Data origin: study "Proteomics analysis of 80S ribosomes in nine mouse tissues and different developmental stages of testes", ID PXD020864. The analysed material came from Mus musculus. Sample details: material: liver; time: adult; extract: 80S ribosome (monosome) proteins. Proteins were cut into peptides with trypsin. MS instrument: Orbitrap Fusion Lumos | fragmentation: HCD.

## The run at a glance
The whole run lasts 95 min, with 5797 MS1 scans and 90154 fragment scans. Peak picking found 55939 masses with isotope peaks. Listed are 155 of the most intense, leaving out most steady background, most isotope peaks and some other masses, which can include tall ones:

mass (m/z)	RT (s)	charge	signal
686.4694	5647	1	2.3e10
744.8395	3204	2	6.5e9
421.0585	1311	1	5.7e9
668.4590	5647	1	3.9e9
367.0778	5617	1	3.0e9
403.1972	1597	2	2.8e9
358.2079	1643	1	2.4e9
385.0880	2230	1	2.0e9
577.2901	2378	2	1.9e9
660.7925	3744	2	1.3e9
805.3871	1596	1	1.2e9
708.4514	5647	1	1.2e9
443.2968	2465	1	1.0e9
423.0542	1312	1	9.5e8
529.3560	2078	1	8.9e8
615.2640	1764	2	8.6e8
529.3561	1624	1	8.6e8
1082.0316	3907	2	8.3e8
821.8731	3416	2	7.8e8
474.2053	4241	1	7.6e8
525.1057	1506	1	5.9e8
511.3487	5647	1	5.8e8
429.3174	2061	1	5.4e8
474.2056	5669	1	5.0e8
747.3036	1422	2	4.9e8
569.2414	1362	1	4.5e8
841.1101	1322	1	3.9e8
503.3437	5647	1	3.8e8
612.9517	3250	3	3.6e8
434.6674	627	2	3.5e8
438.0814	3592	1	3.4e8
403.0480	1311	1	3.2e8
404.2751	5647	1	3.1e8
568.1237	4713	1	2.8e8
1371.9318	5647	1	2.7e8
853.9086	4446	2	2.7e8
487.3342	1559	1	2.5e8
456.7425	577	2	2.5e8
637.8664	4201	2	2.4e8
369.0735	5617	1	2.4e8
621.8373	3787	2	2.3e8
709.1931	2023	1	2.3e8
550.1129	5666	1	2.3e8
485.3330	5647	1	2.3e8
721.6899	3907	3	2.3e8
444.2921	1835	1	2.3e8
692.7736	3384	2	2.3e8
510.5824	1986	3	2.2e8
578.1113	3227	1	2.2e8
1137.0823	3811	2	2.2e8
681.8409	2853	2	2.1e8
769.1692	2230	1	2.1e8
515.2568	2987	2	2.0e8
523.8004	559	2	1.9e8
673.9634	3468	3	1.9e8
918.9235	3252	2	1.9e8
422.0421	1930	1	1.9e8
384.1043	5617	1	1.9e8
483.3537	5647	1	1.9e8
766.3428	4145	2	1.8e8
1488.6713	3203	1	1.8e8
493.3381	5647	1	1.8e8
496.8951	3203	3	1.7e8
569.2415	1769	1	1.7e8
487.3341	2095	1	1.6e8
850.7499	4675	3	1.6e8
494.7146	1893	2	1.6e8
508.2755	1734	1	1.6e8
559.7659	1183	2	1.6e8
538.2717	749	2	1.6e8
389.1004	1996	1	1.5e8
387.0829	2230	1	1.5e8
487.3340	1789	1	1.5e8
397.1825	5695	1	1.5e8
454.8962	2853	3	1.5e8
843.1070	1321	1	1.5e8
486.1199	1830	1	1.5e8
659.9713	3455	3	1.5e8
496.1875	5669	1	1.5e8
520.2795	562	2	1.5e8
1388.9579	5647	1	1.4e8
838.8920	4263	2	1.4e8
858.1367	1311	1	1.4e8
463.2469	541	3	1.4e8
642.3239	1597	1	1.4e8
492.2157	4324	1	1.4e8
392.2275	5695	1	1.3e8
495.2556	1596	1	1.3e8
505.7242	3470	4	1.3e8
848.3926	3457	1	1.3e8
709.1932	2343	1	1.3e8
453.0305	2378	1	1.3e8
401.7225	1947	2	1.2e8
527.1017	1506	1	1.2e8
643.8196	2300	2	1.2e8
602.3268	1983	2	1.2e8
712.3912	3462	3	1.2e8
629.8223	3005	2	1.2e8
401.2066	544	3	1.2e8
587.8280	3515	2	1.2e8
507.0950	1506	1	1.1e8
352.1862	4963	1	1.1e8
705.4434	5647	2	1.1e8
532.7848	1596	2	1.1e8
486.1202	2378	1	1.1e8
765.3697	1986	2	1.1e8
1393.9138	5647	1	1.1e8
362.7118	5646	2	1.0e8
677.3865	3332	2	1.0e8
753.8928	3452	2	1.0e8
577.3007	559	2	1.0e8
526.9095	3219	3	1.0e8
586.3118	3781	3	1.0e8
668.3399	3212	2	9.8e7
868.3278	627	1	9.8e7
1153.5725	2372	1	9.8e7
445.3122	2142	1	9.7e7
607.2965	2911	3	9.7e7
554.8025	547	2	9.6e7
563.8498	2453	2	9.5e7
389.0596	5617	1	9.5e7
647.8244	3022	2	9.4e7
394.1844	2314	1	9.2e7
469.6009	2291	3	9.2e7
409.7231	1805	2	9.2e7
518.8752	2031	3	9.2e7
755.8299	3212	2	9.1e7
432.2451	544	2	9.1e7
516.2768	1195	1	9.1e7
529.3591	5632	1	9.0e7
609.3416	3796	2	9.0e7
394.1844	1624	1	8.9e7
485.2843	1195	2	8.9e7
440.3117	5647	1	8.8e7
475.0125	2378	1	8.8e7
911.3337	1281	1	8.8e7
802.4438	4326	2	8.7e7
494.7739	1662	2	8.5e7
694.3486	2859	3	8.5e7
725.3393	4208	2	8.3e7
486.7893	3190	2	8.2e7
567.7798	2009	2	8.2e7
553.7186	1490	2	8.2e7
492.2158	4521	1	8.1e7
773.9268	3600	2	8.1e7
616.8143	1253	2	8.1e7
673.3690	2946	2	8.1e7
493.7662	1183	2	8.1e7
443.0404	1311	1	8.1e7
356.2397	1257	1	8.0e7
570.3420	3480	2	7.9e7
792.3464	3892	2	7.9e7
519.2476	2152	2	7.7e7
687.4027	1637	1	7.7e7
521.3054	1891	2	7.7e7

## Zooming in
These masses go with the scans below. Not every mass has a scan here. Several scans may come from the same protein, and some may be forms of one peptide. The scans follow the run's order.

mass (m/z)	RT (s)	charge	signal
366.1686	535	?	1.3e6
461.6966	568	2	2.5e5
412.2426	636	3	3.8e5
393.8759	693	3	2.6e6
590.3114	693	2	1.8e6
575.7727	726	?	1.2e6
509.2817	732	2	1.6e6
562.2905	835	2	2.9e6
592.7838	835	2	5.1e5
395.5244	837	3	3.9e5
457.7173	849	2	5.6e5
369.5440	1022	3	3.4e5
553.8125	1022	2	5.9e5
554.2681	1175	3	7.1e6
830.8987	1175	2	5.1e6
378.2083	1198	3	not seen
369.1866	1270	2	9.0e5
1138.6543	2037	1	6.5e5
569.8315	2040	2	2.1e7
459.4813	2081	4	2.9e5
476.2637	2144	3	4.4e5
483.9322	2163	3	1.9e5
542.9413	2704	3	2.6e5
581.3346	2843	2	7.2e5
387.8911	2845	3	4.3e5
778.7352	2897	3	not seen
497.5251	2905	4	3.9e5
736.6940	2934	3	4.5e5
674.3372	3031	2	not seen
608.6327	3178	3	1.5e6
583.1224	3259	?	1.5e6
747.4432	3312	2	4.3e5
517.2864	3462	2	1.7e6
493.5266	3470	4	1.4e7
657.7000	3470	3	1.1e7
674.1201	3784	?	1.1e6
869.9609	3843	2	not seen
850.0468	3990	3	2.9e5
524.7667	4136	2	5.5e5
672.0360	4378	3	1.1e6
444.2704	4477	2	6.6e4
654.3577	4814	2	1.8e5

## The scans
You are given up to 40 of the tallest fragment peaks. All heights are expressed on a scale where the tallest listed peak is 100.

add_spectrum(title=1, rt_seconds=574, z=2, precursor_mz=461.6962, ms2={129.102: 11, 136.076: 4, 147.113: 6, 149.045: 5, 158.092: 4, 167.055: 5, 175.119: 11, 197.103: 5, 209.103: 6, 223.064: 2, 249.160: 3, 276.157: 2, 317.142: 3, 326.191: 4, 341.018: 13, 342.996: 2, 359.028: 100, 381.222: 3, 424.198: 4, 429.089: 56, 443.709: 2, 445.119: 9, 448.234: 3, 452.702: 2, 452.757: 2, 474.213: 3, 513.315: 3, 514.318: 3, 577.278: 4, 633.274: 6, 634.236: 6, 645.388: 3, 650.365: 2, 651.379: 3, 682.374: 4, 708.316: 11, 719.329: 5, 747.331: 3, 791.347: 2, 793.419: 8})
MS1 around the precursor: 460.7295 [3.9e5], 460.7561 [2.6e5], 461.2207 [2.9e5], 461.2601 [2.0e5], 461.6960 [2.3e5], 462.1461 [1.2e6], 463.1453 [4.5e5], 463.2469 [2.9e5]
ID: MGTPSC[Carbamidomethyl]NR, probability 90%
Matched peaks:
175.12 → y(1)
633.27 → y(5)
634.24 → b(6)
158.09 → y(1)-NH3
317.14 → y(5)^2
791.35 → y(7)

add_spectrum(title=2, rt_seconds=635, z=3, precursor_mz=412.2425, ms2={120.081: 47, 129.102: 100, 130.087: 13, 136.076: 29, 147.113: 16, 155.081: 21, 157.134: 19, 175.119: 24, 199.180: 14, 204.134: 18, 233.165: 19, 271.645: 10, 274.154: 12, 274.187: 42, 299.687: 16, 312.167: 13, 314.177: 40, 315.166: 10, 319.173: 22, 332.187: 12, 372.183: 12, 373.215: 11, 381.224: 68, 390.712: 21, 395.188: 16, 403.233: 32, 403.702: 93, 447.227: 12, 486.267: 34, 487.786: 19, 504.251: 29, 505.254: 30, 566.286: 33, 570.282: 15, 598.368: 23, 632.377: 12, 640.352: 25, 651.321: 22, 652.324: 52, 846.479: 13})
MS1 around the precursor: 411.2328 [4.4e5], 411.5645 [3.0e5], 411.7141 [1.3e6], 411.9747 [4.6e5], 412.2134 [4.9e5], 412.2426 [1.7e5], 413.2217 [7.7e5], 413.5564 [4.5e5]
ID: FLKDVTQQKK, probability 90%
Matched peaks:
129.10 → y(1)-H2O
120.08 → imm. F
486.27 → b(4)-H2O
233.17 → a(2)
487.79 → y(8)^2
147.11 → y(1)
846.48 → y(7)
130.09 → y(1)-NH3
632.38 → y(5)

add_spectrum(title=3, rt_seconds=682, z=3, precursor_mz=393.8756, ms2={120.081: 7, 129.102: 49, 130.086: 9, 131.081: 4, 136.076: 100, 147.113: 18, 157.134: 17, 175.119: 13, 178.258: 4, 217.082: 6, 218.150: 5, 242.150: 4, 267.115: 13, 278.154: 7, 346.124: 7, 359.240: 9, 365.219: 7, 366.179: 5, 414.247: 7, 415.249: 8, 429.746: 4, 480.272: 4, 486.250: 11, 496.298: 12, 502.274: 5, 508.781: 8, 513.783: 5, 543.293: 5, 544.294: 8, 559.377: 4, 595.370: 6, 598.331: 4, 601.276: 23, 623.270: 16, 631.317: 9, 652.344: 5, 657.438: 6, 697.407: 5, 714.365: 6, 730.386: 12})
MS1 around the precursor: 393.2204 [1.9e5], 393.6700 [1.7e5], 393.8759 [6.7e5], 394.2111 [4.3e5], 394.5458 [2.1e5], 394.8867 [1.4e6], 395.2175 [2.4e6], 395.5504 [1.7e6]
ID: YGTKVEHFAK, probability 99%
Matched peaks:
136.08 → imm. Y
129.10 → y(1)-H2O
147.11 → y(1)
730.39 → y(6)
130.09 → y(1)-NH3
631.32 → y(5)
508.78 → y(9)^2
365.22 → y(3)
120.08 → imm. F
502.27 → y(4)
218.15 → y(2)
366.18 → int. VEH
480.27 → y(8)^2
429.75 → y(7)^2

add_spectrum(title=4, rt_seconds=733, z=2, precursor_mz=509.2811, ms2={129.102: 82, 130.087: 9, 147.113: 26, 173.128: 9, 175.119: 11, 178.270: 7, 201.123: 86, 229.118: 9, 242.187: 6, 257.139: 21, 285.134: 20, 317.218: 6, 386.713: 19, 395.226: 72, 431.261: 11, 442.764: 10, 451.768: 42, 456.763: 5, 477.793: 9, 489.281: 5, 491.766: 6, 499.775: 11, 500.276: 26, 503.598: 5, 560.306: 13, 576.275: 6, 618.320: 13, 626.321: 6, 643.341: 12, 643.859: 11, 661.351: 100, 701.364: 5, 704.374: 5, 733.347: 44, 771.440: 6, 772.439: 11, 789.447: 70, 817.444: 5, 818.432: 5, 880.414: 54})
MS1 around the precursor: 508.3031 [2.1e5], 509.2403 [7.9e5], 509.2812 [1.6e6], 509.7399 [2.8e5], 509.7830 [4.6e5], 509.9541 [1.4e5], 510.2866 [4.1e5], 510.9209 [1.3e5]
ID: DIKTENGLK, probability 99%
Matched peaks:
661.35 → y(6)
201.12 → a(2)
129.10 → y(1)-H2O
395.23 → y(7)^2
789.45 → y(7)
451.77 → y(8)^2
147.11 → y(1)
500.28 → prec-H2O^2
386.71 → y(7)-NH3^2
560.31 → y(5)
643.34 → y(6)-H2O
431.26 → y(4)
442.76 → y(8)-H2O^2
229.12 → b(2)
130.09 → y(1)-NH3
771.44 → y(7)-H2O
242.19 → y(2)-H2O
317.22 → y(3)
Probably co-isolated: HFDETVNR, 2+, precursor 509.24. Ions: y(1) 175.12, b(2) 285.13, y(4) 489.28, y(5) 618.32, y(6) 733.35, y(7) 880.41

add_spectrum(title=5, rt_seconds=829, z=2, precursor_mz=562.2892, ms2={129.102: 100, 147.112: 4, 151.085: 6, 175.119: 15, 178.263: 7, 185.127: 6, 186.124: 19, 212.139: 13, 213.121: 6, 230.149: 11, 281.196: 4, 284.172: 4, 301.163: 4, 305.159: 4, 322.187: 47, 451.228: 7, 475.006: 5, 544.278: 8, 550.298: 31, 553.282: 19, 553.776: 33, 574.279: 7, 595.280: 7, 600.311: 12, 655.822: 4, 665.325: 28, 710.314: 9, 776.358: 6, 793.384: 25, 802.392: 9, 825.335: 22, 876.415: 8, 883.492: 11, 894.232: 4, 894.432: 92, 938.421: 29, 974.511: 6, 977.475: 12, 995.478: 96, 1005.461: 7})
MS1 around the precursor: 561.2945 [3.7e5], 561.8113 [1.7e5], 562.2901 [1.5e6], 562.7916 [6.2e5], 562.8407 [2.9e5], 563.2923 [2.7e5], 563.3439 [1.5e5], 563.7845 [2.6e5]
ID: KTTQDVEFR, probability 99%
Matched peaks:
995.48 → y(8)
894.43 → y(7)
322.19 → y(2)
553.78 → prec-NH3^2
550.30 → y(4)
665.33 → y(5)
793.38 → y(6)
553.28 → prec-H2O^2
175.12 → y(1)
212.14 → b(2)-H2O
977.48 → y(8)-H2O
230.15 → b(2)
802.39 → b(7)
876.42 → y(7)-H2O
451.23 → y(3)
574.28 → b(5)
776.36 → y(6)-NH3
213.12 → b(2)-NH3
305.16 → y(2)-NH3
Probably co-isolated: GKLDDYQER, 2+, precursor 562.27. Ions: b(2) 186.12, y(4) 595.28, y(5) 710.31, y(6) 825.34, y(7) 938.42

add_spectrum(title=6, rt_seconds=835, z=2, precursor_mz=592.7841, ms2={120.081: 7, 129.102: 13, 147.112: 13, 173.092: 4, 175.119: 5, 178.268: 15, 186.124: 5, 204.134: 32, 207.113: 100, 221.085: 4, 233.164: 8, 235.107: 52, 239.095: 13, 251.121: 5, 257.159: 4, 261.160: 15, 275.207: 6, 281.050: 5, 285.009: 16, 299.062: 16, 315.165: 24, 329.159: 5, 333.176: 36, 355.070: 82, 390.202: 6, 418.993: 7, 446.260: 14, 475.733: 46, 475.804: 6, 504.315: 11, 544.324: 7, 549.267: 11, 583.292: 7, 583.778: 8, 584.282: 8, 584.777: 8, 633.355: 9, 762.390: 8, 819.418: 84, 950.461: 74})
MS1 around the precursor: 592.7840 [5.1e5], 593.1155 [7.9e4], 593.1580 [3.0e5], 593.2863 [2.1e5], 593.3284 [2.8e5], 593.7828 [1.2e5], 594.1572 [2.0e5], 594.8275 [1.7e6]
ID: SFMGEETQKK, probability 99%
Matched peaks:
207.11 → a(2)
819.42 → y(7)
950.46 → y(8)
235.11 → b(2)
475.73 → y(8)^2
129.10 → y(1)-H2O
147.11 → y(1)
504.32 → y(4)
549.27 → y(9)^2
633.36 → y(5)
762.39 → y(6)
584.28 → prec-H2O^2 isotope
583.78 → prec-H2O^2
120.08 → imm. F
275.21 → y(2)
257.16 → int. QK

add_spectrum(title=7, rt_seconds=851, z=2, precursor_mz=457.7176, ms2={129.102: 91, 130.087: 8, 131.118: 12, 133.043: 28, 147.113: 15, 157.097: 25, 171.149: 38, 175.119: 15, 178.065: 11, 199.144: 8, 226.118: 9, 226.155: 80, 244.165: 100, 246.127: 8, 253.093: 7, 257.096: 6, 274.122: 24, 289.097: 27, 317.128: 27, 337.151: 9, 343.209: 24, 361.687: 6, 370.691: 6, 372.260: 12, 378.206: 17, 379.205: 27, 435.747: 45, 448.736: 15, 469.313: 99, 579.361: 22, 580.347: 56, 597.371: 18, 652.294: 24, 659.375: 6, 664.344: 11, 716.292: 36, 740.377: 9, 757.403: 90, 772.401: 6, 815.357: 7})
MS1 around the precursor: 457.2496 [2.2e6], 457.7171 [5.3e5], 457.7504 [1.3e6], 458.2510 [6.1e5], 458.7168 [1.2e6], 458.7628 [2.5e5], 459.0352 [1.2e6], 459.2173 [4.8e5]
ID: VVGYDM[Oxidation]SK, probability 90%
Matched peaks:
129.10 → y(1)-H2O
171.15 → a(2)
716.29 → y(6)
652.29 → y(6)-CH4SO
147.11 → y(1)
199.14 → b(2)
130.09 → y(1)-NH3
815.36 → y(7)

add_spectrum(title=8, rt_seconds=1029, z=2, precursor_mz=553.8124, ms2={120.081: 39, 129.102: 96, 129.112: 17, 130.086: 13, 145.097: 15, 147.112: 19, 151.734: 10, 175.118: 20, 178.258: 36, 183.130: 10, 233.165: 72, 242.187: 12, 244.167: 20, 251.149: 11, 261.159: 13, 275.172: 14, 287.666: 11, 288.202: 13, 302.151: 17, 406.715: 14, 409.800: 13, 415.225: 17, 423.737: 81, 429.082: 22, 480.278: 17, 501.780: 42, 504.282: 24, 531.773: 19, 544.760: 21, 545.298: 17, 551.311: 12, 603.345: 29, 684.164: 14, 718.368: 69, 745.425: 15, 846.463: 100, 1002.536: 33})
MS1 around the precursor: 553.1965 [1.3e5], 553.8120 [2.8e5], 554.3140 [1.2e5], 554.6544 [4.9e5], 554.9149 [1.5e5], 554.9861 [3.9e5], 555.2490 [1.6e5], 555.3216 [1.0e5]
Against scan 2, the neutral mass is about 128.10 Da lighter. The peaks in common include that scan's y(1). Shifted by that mass, divided by the ion's charge: scan 2's y(7) to 718.37 (y(6) here), y(8)^2 to 423.74 (y(7)^2 here).
ID: FLKDVTQQK, probability 99%
Matched peaks:
846.46 → y(7)
129.10 → y(1)-H2O
423.74 → y(7)^2
233.17 → a(2)
718.37 → y(6)
120.08 → imm. F
603.35 → b(5)
504.28 → b(4)
147.11 → y(1)
480.28 → y(8)^2
415.23 → y(7)-NH3^2
545.30 → prec-NH3^2
275.17 → y(2)
261.16 → b(2)
130.09 → y(1)-NH3
242.19 → int. LK

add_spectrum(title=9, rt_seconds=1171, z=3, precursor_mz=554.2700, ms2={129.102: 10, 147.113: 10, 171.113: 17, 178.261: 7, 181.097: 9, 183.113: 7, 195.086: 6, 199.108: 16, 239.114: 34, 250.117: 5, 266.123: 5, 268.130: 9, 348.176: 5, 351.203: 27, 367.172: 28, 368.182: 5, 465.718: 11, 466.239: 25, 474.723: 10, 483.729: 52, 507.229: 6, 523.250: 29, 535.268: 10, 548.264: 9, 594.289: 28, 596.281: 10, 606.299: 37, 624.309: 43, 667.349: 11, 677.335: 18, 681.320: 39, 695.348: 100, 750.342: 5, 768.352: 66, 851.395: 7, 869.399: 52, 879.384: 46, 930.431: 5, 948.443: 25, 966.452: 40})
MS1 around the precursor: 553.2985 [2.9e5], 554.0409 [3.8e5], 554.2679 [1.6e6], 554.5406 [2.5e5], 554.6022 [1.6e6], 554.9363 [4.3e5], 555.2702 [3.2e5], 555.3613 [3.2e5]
ID: THQVSAAPTSSAGDGFK, probability 99%
Matched peaks:
695.35 → b(7)
768.35 → y(8)
483.73 → y(10)^2
869.40 → y(9)
624.31 → b(6)
966.45 → y(10)
681.32 → y(7)
606.30 → b(6)-H2O
239.11 → b(2)
523.25 → y(5)
367.17 → b(3)
594.29 → y(6)
351.20 → y(3)
466.24 → b(4)
948.44 → y(10)-H2O
677.34 → b(7)-H2O
171.11 → int. PT-CO
199.11 → int. PT
667.35 → a(7)
129.10 → y(1)-H2O
474.72 → y(10)-H2O^2
147.11 → y(1)
535.27 → b(5)-H2O
548.26 → prec-H2O^3
181.10 → int. PT-H2O
851.40 → y(9)-H2O
750.34 → y(8)-H2O
348.18 → b(7)^2
266.12 → int. HQ

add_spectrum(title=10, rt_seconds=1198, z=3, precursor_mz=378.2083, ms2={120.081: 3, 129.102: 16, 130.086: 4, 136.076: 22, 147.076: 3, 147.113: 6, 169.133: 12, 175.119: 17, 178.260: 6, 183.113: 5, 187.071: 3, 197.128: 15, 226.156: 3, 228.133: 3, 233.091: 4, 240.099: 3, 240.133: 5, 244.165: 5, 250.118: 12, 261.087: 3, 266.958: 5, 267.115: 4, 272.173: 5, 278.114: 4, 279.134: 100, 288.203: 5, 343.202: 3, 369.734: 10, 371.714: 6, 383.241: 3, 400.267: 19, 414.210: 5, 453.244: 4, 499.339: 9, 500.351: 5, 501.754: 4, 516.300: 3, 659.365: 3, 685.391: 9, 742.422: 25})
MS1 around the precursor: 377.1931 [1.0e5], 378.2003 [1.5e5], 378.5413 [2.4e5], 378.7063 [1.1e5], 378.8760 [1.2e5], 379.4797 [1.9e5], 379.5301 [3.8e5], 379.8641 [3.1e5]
ID: INYGGEVPKR, probability 99%
Matched peaks:
742.42 → y(7)
136.08 → imm. Y
400.27 → y(3)
175.12 → y(1)
499.34 → y(4)
685.39 → y(6)
371.71 → y(7)^2
453.24 → y(8)^2
501.75 → y(9)-NH3^2
278.11 → int. YGG
343.20 → y(6)^2
228.13 → b(2)
383.24 → y(3)-NH3

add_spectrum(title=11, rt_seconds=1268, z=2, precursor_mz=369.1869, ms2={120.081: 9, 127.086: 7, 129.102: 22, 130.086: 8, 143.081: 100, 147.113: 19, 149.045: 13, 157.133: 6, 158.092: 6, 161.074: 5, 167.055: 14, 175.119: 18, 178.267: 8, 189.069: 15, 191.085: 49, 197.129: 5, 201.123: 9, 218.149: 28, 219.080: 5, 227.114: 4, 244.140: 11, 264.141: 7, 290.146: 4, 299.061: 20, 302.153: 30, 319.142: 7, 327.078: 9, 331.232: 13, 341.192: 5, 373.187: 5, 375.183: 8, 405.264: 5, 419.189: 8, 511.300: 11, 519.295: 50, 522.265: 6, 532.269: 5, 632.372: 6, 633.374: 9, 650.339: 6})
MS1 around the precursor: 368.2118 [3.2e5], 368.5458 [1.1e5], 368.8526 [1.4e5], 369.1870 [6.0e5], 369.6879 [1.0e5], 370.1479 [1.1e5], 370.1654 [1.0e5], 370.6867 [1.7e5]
ID: SMGMLAK, probability 99%
Matched peaks:
519.30 → y(5)
191.09 → a(2)
302.15 → int. GML
218.15 → y(2)
129.10 → y(1)-H2O
147.11 → y(1)
331.23 → y(3)
201.12 → y(2)-NH3
130.09 → y(1)-NH3
650.34 → y(6)
373.19 → int. GMLA
219.08 → b(2)

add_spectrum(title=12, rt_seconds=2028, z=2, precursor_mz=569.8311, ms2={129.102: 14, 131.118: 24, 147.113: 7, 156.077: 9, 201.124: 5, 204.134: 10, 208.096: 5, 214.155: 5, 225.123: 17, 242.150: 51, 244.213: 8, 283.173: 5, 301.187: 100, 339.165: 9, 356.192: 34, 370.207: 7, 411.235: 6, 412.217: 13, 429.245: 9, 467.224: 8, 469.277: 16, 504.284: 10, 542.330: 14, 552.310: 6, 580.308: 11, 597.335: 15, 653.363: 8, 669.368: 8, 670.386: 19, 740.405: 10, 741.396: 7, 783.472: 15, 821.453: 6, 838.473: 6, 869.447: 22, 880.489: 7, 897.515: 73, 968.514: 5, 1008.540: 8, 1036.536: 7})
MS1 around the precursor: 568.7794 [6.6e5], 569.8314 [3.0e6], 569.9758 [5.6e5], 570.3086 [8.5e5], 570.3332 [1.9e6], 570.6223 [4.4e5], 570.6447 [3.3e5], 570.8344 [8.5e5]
ID: LQNLQLQPGK, probability 99%
Matched peaks:
301.19 → y(3)
897.52 → y(8)
242.15 → b(2)
356.19 → b(3)
670.39 → y(6)
225.12 → b(2)-NH3
469.28 → b(4)
783.47 → y(7)
597.34 → b(5)
129.10 → y(1)-H2O
542.33 → y(5)
412.22 → y(4)-NH3
580.31 → b(5)-NH3
204.13 → y(2)
429.25 → y(4)
339.17 → b(3)-NH3
1008.54 → y(9)-NH3
653.36 → y(6)-NH3
370.21 → int. QLQ
147.11 → y(1)
880.49 → y(8)-NH3
411.24 → y(4)-H2O
821.45 → b(7)-NH3
838.47 → b(7)
214.16 → a(2)
283.17 → y(3)-H2O

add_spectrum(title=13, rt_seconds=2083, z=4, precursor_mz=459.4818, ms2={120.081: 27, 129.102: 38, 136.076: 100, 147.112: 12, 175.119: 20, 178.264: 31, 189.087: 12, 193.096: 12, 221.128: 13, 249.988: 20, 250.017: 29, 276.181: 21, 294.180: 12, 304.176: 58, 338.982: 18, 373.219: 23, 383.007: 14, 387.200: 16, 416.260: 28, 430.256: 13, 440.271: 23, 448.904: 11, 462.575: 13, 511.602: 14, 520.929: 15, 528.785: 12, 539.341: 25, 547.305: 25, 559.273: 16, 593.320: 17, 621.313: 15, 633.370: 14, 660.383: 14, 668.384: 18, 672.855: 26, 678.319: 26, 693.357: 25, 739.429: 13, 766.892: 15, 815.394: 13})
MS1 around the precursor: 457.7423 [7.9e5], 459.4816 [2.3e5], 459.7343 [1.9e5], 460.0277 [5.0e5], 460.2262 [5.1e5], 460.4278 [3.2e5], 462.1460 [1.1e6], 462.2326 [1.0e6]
ID: NSTFSELFKKEHPDR, probability 90%
Matched peaks:
120.08 → imm. F
693.36 → y(11)^2
175.12 → y(1)
387.20 → y(3)
766.89 → y(12)^2
511.60 → y(12)^3
462.58 → y(11)^3
528.79 → y(8)^2

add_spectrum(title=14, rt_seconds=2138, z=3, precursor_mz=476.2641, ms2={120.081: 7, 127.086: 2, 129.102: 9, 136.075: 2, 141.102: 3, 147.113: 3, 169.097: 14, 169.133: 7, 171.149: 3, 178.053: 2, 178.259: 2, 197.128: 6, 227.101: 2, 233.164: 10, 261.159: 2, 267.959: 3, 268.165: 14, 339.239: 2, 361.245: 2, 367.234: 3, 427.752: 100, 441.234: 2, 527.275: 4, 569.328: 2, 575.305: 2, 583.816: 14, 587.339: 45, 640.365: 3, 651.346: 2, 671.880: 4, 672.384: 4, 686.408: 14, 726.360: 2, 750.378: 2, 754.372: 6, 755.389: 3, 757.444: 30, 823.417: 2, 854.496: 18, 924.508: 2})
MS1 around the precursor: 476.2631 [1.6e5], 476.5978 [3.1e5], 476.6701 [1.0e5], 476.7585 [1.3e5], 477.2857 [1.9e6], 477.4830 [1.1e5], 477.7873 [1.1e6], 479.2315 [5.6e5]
ID: FILEEINRHQK, probability 90%
Matched peaks:
583.82 → y(9)^2
233.16 → a(2)
129.10 → y(1)-H2O
120.08 → imm. F
527.28 → y(8)^2
147.11 → y(1)
640.37 → y(10)^2
924.51 → y(7)
575.31 → y(9)-NH3^2
261.16 → b(2)

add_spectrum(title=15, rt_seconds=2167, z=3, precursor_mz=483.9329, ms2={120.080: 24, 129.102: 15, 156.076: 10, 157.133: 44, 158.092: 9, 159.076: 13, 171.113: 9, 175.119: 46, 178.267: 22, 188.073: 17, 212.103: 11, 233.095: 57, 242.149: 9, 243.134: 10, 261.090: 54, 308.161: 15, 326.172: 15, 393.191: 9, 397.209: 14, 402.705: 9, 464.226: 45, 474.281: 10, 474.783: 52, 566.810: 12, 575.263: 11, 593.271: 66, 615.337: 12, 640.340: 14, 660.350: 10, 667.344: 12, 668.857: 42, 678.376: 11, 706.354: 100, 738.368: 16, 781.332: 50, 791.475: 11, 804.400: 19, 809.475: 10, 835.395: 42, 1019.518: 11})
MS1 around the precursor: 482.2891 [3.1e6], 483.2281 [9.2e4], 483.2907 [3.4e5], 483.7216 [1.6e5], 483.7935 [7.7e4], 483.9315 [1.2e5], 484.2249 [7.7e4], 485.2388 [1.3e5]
ID: LGFISKHELYSR, probability 99%
Matched peaks:
175.12 → y(1)
668.86 → y(11)^2
120.08 → imm. F
804.40 → y(6)
640.34 → y(10)^2
566.81 → y(9)^2
667.34 → y(5)
1019.52 → y(8)
660.35 → y(11)-NH3^2
402.71 → y(6)^2
171.11 → b(2)
158.09 → y(1)-NH3

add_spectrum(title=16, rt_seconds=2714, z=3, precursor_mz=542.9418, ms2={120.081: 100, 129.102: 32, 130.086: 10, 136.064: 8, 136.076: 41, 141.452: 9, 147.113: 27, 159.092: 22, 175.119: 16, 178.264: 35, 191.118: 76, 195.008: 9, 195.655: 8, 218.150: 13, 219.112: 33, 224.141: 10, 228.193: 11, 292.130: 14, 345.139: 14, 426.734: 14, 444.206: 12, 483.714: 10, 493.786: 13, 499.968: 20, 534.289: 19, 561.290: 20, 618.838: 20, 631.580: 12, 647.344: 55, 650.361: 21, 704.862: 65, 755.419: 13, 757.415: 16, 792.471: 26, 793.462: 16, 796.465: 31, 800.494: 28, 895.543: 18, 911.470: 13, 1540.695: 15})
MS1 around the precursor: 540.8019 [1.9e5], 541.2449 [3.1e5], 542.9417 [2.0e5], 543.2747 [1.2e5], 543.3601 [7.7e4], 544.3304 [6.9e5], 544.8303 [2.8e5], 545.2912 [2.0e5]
ID: FADGPDEVHQLTVAK, probability 99%
Matched peaks:
120.08 → imm. F
191.12 → a(2)
704.86 → y(13)^2
647.34 → y(12)^2
219.11 → b(2)
129.10 → y(1)-H2O
796.47 → y(7)
147.11 → y(1)
618.84 → y(11)^2
561.29 → y(10)-H2O^2
895.54 → y(8)
218.15 → y(2)
130.09 → y(1)-NH3

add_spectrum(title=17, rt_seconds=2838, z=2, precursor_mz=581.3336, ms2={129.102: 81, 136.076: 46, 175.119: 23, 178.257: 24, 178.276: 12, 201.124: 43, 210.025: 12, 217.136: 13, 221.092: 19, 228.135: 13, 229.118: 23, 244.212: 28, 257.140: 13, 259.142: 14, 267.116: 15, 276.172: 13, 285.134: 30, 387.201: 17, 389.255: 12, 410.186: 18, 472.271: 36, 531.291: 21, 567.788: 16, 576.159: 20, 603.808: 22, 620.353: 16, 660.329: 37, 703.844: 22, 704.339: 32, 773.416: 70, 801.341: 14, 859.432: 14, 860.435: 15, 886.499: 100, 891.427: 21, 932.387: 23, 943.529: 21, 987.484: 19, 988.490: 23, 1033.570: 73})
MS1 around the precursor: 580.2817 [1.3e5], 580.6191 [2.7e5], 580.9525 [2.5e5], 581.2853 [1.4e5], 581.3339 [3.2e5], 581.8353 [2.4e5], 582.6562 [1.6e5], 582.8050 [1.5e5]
ID: KFILEEINR, probability 99%
Matched peaks:
886.50 → y(7)
1033.57 → y(8)
773.42 → y(6)
660.33 → y(5)
175.12 → y(1)
531.29 → y(4)
259.14 → b(2)-NH3
276.17 → b(2)
257.14 → y(4)-H2O^2
389.26 → b(3)

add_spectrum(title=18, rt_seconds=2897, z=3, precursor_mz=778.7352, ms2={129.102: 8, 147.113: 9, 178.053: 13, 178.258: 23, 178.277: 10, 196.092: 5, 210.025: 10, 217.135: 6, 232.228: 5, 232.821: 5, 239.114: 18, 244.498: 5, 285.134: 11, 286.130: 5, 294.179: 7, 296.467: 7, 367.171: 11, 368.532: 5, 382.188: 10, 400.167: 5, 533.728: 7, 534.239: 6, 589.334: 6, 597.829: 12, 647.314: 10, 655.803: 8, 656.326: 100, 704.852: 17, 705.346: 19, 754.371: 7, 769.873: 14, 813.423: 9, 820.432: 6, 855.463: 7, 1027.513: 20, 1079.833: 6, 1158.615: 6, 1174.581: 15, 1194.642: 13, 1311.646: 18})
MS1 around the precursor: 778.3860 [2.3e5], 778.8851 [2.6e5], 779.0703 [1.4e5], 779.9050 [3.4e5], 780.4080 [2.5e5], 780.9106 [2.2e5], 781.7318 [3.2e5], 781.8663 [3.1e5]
ID: THQVSAAPTSSAGDGFKANLVFK selected as M+1, probability 85%
Matched peaks:
239.11 → b(2)
367.17 → b(3)
147.11 → y(1)
129.10 → y(1)-H2O
655.80 → b(14)^2
855.46 → y(17)^2
294.18 → y(2)

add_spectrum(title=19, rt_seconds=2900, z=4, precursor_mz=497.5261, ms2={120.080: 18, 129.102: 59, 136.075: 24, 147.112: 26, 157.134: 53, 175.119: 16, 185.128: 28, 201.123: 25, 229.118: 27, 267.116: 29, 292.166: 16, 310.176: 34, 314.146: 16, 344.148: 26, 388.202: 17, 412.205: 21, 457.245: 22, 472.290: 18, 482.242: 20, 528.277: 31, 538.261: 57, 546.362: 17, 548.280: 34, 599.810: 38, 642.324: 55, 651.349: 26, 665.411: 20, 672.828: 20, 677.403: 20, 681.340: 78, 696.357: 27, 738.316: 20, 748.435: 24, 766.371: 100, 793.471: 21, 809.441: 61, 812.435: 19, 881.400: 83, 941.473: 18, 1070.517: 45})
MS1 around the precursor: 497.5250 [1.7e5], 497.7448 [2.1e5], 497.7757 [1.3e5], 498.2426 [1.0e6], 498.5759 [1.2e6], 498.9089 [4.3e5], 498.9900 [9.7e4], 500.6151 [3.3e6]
ID: LNRLPAAGVGDM[Oxidation]VMATVKK, probability 85%
Matched peaks:
129.10 → y(1)-H2O
548.28 → y(10)^2
147.11 → y(1)
793.47 → b(8)
677.40 → y(6)
665.41 → b(6)
546.36 → y(5)

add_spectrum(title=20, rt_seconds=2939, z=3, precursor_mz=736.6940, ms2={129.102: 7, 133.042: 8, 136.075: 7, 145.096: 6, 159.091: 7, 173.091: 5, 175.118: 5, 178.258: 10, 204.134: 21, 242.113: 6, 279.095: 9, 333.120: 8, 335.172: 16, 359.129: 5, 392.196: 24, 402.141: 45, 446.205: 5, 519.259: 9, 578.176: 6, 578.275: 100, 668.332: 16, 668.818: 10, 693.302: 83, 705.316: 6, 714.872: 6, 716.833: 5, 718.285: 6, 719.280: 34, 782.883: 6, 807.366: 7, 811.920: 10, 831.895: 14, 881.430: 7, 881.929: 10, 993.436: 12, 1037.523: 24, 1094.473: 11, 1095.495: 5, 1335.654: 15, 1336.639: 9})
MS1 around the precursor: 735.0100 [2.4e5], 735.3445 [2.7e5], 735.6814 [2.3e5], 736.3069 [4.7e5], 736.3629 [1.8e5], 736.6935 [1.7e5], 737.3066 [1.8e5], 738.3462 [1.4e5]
ID: TAC[Carbamidomethyl]LVVNNPSNPC[Carbamidomethyl]GSVFSKR selected as M+1, probability 90%
Matched peaks:
402.14 → int. PC[Carbamidomethyl]GS
1037.52 → y(9)
668.33 → y(12)^2
1335.65 → y(12)
831.90 → y(15)^2
881.93 → y(16)^2 isotope
519.26 → y(9)^2
133.04 → imm. C(cam)
333.12 → b(3)
881.43 → y(16)^2
145.10 → a(2)
446.21 → b(4)
173.09 → b(2)
716.83 → y(13)-NH3^2
175.12 → y(1)

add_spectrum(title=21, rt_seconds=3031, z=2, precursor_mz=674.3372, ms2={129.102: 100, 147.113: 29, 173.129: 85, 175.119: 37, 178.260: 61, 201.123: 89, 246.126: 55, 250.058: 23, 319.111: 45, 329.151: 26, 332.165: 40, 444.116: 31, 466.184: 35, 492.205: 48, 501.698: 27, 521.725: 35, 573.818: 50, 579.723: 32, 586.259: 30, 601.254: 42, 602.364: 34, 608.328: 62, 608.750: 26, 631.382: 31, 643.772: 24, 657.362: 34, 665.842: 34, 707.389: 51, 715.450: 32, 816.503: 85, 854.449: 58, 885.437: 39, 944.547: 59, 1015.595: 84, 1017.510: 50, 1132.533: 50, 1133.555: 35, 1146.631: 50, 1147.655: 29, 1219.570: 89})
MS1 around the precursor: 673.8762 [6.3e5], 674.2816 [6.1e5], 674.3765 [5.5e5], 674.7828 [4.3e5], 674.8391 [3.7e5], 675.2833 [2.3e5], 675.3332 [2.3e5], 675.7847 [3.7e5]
ID: KSDYFVAFSAGR, probability 99%
Matched peaks:
1219.57 → y(11)
854.45 → y(8)
707.39 → y(7)
1017.51 → y(9)
1132.53 → y(10)
175.12 → y(1)
Probably co-isolated: SLMAQTLEAVKR, 2+, precursor 673.88. Ions: b(2) 201.12, b(3) 332.17, y(5) 602.36, y(8) 944.55, y(10) 1146.63

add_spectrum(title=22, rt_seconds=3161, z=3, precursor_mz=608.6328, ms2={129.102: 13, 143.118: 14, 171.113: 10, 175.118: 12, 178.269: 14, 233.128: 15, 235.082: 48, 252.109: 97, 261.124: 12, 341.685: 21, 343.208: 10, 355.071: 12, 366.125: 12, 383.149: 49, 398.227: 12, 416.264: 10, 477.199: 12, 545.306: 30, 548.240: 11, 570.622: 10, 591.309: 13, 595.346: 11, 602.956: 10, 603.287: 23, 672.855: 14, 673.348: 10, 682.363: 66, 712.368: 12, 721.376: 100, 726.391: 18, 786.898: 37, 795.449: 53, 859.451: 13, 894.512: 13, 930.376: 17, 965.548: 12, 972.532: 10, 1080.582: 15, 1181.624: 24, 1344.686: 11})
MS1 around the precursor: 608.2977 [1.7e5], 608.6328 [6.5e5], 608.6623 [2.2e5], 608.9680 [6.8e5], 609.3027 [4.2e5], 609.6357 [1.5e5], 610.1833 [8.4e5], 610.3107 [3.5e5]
ID: NHMPYTDAVLHEIQR, probability 99%
Matched peaks:
721.38 → y(12)^2
252.11 → b(2)
682.36 → y(5)
795.45 → y(6)
383.15 → b(3)
235.08 → b(2)-NH3
786.90 → y(13)^2
545.31 → y(4)
1181.62 → y(10)
341.69 → y(5)^2
930.38 → b(8)
233.13 → int. PY-CO
1080.58 → y(9)
143.12 → int. AV-CO
672.86 → y(11)^2
591.31 → y(10)^2
894.51 → y(7)
712.37 → y(12)-H2O^2
175.12 → y(1)
965.55 → y(8)
477.20 → int. PYTD
261.12 → int. PY
398.23 → y(6)^2
366.13 → b(3)-NH3
1344.69 → y(11)
602.96 → prec-NH3^3
171.11 → int. AV
570.62 → y(14)^3
416.26 → y(3)

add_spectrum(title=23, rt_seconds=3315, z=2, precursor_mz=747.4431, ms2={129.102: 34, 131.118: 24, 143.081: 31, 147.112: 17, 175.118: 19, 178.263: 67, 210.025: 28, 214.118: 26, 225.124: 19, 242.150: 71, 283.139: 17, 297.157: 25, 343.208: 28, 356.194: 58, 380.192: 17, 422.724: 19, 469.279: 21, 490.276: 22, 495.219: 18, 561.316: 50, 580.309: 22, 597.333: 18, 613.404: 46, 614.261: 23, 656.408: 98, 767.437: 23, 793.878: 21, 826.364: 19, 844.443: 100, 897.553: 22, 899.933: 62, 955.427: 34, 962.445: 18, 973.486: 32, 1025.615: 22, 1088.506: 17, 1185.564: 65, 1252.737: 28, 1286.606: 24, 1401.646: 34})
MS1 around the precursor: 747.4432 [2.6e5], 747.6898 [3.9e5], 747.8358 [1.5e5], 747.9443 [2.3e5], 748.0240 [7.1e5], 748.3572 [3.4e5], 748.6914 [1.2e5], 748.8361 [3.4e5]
ID: LQNLQLQPGKAK[Carbamyl]L, probability 25% or LQNLQLQPGK[Carbamyl]AKL, probability 15%
The fragments leave the site open.
Matched peaks, taking the likeliest candidate:
656.41 → y(6)
242.15 → b(2)
356.19 → b(3)
1252.74 → y(11)
767.44 → y(7)-NH3
1025.62 → y(9)
897.55 → y(8)
580.31 → b(5)-NH3
469.28 → b(4)
225.12 → b(2)-NH3
597.33 → b(5)
283.14 → int. QPG

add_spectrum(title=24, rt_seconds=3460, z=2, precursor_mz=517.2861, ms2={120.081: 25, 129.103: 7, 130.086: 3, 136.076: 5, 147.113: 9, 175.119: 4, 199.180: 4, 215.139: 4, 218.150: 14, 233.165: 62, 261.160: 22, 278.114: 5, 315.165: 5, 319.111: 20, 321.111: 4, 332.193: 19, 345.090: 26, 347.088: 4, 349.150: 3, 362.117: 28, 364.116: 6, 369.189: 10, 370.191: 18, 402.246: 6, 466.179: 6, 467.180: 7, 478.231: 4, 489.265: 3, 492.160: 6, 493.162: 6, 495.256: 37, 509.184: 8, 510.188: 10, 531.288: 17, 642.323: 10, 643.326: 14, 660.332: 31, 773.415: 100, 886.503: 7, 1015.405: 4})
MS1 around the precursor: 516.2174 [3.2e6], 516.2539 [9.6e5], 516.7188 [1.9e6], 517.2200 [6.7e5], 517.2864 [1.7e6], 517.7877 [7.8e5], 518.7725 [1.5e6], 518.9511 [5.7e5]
Against scan 17, the neutral mass is about 128.10 Da lighter. The peaks in common include that scan's y(1), y(4), y(5), y(6) and y(7). Shifted by that mass: scan 17's b(3) to 261.16 (b(2) here).
ID: FILEEINR, probability 99%
Matched peaks:
773.42 → y(6)
233.17 → a(2)
660.33 → y(5)
120.08 → imm. F
261.16 → b(2)
531.29 → y(4)
642.32 → y(5)-H2O
886.50 → y(7)
402.25 → y(3)
175.12 → y(1)

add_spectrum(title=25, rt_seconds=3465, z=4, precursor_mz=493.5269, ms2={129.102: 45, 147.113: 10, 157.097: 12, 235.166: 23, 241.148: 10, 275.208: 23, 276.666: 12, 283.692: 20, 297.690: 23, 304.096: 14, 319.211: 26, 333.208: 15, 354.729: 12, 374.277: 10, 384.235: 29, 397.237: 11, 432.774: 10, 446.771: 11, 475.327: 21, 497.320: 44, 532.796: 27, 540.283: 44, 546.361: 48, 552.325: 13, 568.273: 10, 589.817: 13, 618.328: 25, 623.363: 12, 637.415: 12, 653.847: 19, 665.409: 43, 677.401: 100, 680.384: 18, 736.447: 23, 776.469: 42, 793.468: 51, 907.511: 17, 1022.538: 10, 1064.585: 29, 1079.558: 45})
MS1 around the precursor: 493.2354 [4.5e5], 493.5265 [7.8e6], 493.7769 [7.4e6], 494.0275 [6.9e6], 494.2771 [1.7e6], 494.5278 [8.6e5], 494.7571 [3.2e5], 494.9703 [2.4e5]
Relative to scan 19, this peptide measures about 16.00 Da lighter. Shared peaks include scan 19's b(6), b(8), y(1), y(5) and y(6). Shifted by that mass, divided by the ion's charge: scan 19's y(10)^2 to 540.28.
ID: LNRLPAAGVGDMVMATVKK, probability 99%
Matched peaks:
677.40 → y(6)
793.47 → b(8)
546.36 → y(5)
1079.56 → y(10)
129.10 → y(1)-H2O
540.28 → y(10)^2
497.32 → b(4)
665.41 → b(6)
776.47 → y(7)
384.24 → b(3)
1064.59 → b(11)
532.80 → b(11)^2
618.33 → y(12)^2
297.69 → b(5)^2
275.21 → y(2)
736.45 → b(7)
475.33 → y(4)
653.85 → y(13)^2
907.51 → y(8)
333.21 → b(6)^2
304.10 → int. GDM
589.82 → y(11)^2
157.10 → int. GV
637.42 → a(6)
397.24 → b(8)^2
446.77 → b(9)^2
1022.54 → y(9)
147.11 → y(1)
374.28 → y(3)

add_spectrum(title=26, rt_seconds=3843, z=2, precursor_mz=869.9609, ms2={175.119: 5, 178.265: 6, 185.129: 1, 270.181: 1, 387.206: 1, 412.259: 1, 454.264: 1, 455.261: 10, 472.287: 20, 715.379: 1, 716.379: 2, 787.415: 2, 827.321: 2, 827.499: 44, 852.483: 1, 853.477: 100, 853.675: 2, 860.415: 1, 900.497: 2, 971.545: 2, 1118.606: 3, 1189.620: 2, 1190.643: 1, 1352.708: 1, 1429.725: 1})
ID: ALMAYAFALAGNQNKR, probability 90%
Matched peaks:
175.12 → y(1)
1118.61 → y(10)
971.55 → y(9)
787.42 → y(7)
716.38 → y(6)
900.50 → y(8)
1352.71 → y(12)
387.21 → b(4)
185.13 → b(2)

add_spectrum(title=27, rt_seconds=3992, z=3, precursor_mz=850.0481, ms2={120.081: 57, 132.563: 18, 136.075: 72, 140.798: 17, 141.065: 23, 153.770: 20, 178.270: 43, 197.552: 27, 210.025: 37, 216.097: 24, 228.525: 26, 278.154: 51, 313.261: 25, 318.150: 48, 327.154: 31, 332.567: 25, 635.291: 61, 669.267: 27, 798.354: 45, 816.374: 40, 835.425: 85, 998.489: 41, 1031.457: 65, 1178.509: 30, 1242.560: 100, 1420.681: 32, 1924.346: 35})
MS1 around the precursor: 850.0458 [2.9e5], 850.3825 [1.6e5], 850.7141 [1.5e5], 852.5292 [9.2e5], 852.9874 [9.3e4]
ID: HSVNNTYSQFQDEYSLEEVMK, probability 90%
Matched peaks:
1242.56 → y(10)
835.43 → y(7)
136.08 → imm. Y
1031.46 → b(9)
635.29 → b(6)-H2O
120.08 → imm. F
278.15 → y(2)
318.15 → b(6)-H2O^2
798.35 → b(7)-H2O
998.49 → y(8)
327.15 → b(6)^2
216.10 → int. NT

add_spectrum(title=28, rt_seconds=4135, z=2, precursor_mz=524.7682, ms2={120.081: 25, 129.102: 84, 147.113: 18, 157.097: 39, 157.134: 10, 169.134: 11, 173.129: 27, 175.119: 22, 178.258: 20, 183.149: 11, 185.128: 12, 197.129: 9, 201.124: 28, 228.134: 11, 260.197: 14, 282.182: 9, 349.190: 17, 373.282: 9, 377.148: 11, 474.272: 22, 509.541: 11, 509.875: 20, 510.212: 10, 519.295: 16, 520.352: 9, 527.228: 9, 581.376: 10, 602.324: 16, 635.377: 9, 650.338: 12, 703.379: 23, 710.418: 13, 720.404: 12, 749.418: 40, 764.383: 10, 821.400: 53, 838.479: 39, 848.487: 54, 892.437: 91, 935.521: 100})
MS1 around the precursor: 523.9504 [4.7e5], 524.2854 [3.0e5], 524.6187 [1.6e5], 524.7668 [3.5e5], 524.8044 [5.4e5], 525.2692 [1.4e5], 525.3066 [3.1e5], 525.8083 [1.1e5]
ID: [Carbamyl]-IAGNMGLAMK, probability 90%
Matched peaks:
892.44 → y(9)
129.10 → a(1)
821.40 → y(8)
157.10 → b(1)
147.11 → y(1)
349.19 → y(3)
519.30 → y(5)
650.34 → y(6)
228.13 → b(2)
764.38 → y(7)

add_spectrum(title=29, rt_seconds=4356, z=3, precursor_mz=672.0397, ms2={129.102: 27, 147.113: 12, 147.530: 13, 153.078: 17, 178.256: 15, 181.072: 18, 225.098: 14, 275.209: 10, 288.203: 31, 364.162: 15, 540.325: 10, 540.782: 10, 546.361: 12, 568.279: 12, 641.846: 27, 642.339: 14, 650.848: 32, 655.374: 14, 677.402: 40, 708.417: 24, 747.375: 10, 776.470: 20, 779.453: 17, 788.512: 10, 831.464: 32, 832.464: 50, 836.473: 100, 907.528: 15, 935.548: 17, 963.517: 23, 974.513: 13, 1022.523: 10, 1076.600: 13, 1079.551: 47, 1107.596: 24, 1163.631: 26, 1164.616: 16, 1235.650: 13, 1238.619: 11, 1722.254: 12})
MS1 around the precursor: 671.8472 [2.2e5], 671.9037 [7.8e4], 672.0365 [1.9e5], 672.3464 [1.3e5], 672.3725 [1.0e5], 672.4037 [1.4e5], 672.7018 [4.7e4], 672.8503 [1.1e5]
Compared with scan 25, the neutral mass is about 43.02 Da heavier. Shared peaks include that scan's y(1), y(2), y(5), y(6), y(7) and y(10). Moved by the same mass: that scan's b(4) to 540.33, b(6) to 708.42, b(7) to 779.45, b(8) to 836.47, b(11) to 1107.60.
ID: [Carbamyl]-LNRLPAAGVGDMVMATVKK, probability 75%
Matched peaks:
836.47 → b(8)
1079.55 → y(10)
677.40 → y(6)
129.10 → a(1)
708.42 → b(6)
1107.60 → b(11)
776.47 → y(7)
779.45 → b(7)
935.55 → b(9)
1235.65 → y(12)
147.11 → y(1)
546.36 → y(5)
1238.62 → b(12)
540.33 → b(4)
275.21 → y(2)

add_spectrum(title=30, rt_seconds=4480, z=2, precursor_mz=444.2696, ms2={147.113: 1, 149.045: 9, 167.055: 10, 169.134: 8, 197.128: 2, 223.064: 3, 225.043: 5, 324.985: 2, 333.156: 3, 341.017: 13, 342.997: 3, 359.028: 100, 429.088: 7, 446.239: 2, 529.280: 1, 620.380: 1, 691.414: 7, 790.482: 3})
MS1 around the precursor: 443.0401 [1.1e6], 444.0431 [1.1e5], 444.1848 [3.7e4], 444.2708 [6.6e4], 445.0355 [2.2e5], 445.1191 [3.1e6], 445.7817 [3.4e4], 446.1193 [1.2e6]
ID: PVAFNLVK, probability 90%
Matched peaks:
169.13 → a(2)
691.41 → y(6)
790.48 → y(7)
197.13 → b(2)
620.38 → y(5)
147.11 → y(1)
529.28 → b(5)

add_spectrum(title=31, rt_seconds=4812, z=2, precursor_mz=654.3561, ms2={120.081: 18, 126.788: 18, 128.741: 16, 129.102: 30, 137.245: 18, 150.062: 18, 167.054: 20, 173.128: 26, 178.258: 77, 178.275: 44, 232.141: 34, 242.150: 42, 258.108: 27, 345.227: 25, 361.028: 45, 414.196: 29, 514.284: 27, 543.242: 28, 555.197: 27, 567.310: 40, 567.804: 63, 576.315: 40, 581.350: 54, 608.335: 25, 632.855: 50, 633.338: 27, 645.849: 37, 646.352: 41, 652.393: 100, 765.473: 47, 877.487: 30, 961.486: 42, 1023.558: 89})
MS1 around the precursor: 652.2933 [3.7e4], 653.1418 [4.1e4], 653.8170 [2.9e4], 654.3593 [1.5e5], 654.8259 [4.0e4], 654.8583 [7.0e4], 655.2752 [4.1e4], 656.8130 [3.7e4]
ID: [Carbamyl]-IQEEIAHVIGR, probability 90%
Matched peaks:
652.39 → y(6)
1023.56 → y(9)
567.80 → y(10)-NH3^2
581.35 → y(5)
765.47 → y(7)
646.35 → prec-NH3^2 isotope
576.32 → y(10)^2
567.31 → b(10)^2
645.85 → prec-NH3^2
232.14 → y(2)
877.49 → y(8)-NH3
129.10 → a(1)
414.20 → b(3)
543.24 → b(4)
258.11 → int. QE
345.23 → y(3)

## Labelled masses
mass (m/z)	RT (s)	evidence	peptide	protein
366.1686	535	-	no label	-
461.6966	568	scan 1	MGTPSC[Carbamidomethyl]NR	Dnajb12
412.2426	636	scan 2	FLKDVTQQKK	Cyp2c70
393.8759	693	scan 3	YGTKVEHFAK	Scp2
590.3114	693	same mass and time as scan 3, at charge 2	YGTKVEHFAK	Scp2
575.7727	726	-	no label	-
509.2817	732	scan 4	DIKTENGLK	Mug1 (or a close relative)
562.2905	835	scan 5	KTTQDVEFR	Cyp2c70
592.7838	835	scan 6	SFMGEETQKK	Sec14l4
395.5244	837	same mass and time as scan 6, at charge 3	SFMGEETQKK	Sec14l4
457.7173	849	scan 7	VVGYDM[Oxidation]SK	Scp2
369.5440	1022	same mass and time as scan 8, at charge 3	FLKDVTQQK	Cyp2c70
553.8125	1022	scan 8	FLKDVTQQK	Cyp2c70
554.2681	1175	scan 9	THQVSAAPTSSAGDGFK	Scp2
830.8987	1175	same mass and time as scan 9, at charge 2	THQVSAAPTSSAGDGFK	Scp2
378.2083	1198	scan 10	INYGGEVPKR	Sec14l4
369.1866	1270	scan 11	SMGMLAK	Cyp2c70
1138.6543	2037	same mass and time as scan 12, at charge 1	LQNLQLQPGK	Scp2
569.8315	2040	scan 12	LQNLQLQPGK	Scp2
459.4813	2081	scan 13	NSTFSELFKKEHPDR	Tkt
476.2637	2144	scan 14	FILEEINRHQK	Cyp2c70
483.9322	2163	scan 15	LGFISKHELYSR	Uso1
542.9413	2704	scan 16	FADGPDEVHQLTVAK	Acad10
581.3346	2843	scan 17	KFILEEINR	Cyp2c70
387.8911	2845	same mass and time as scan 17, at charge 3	KFILEEINR	Cyp2c70
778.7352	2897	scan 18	THQVSAAPTSSAGDGFKANLVFK selected as M+1	Scp2
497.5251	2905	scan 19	LNRLPAAGVGDM[Oxidation]VMATVKK	Rpl23
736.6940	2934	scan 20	TAC[Carbamidomethyl]LVVNNPSNPC[Carbamidomethyl]GSVFSKR selected as M+1	Tat
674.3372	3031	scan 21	KSDYFVAFSAGR	Cyp2c70
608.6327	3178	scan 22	NHMPYTDAVLHEIQR	Cyp2c70
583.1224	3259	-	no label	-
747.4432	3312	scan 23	LQNLQLQPGKAK[Carbamyl]L (only a guess)	Scp2, if the peptide is right
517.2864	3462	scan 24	FILEEINR	Cyp2c70
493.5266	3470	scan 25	LNRLPAAGVGDMVMATVKK	Rpl23
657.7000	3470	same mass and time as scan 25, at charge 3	LNRLPAAGVGDMVMATVKK	Rpl23
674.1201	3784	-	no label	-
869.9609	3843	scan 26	ALMAYAFALAGNQNKR	Mug1
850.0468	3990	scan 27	HSVNNTYSQFQDEYSLEEVMK	Scp2
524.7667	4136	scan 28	[Carbamyl]-IAGNMGLAMK	Scp2
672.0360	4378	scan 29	[Carbamyl]-LNRLPAAGVGDMVMATVKK (uncertain)	Rpl23, if the peptide is right
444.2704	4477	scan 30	PVAFNLVK	Sec14l4
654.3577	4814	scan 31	[Carbamyl]-IQEEIAHVIGR	Cyp2c70

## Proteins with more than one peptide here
- Scans 2, 5, 8, 11, 14, 17, 21, 22, 24 and 31: 10 peptides of Cytochrome P450 2C70 (Cyp2c70, Q91W64). These scans cover residues 53-59, 232-252, 322-332, 342-356, 368-376 and 420-431 of its 489 residues.
- Scans 3, 7, 9, 12, 18, 27 and 28: 7 peptides of Sterol carrier protein 2 (Scp2, P32020). These scans cover residues 174-183, 191-211, 275-282, 416-438 and 525-544 of its 547 residues. Scan 23 may belong here too.
- Scans 4 and 26: 2 peptides of Murinoglobulin-1 (Mug1, P28665). These scans cover residues 180-188 and 1150-1165 of its 1476 residues. 1 of the peptides could also come from a close relative.
- Scans 6, 10 and 30: 3 peptides of SEC14-like protein 4 (Sec14l4, Q8R0F9). These scans cover residues 199-216 and 258-267 of its 403 residues.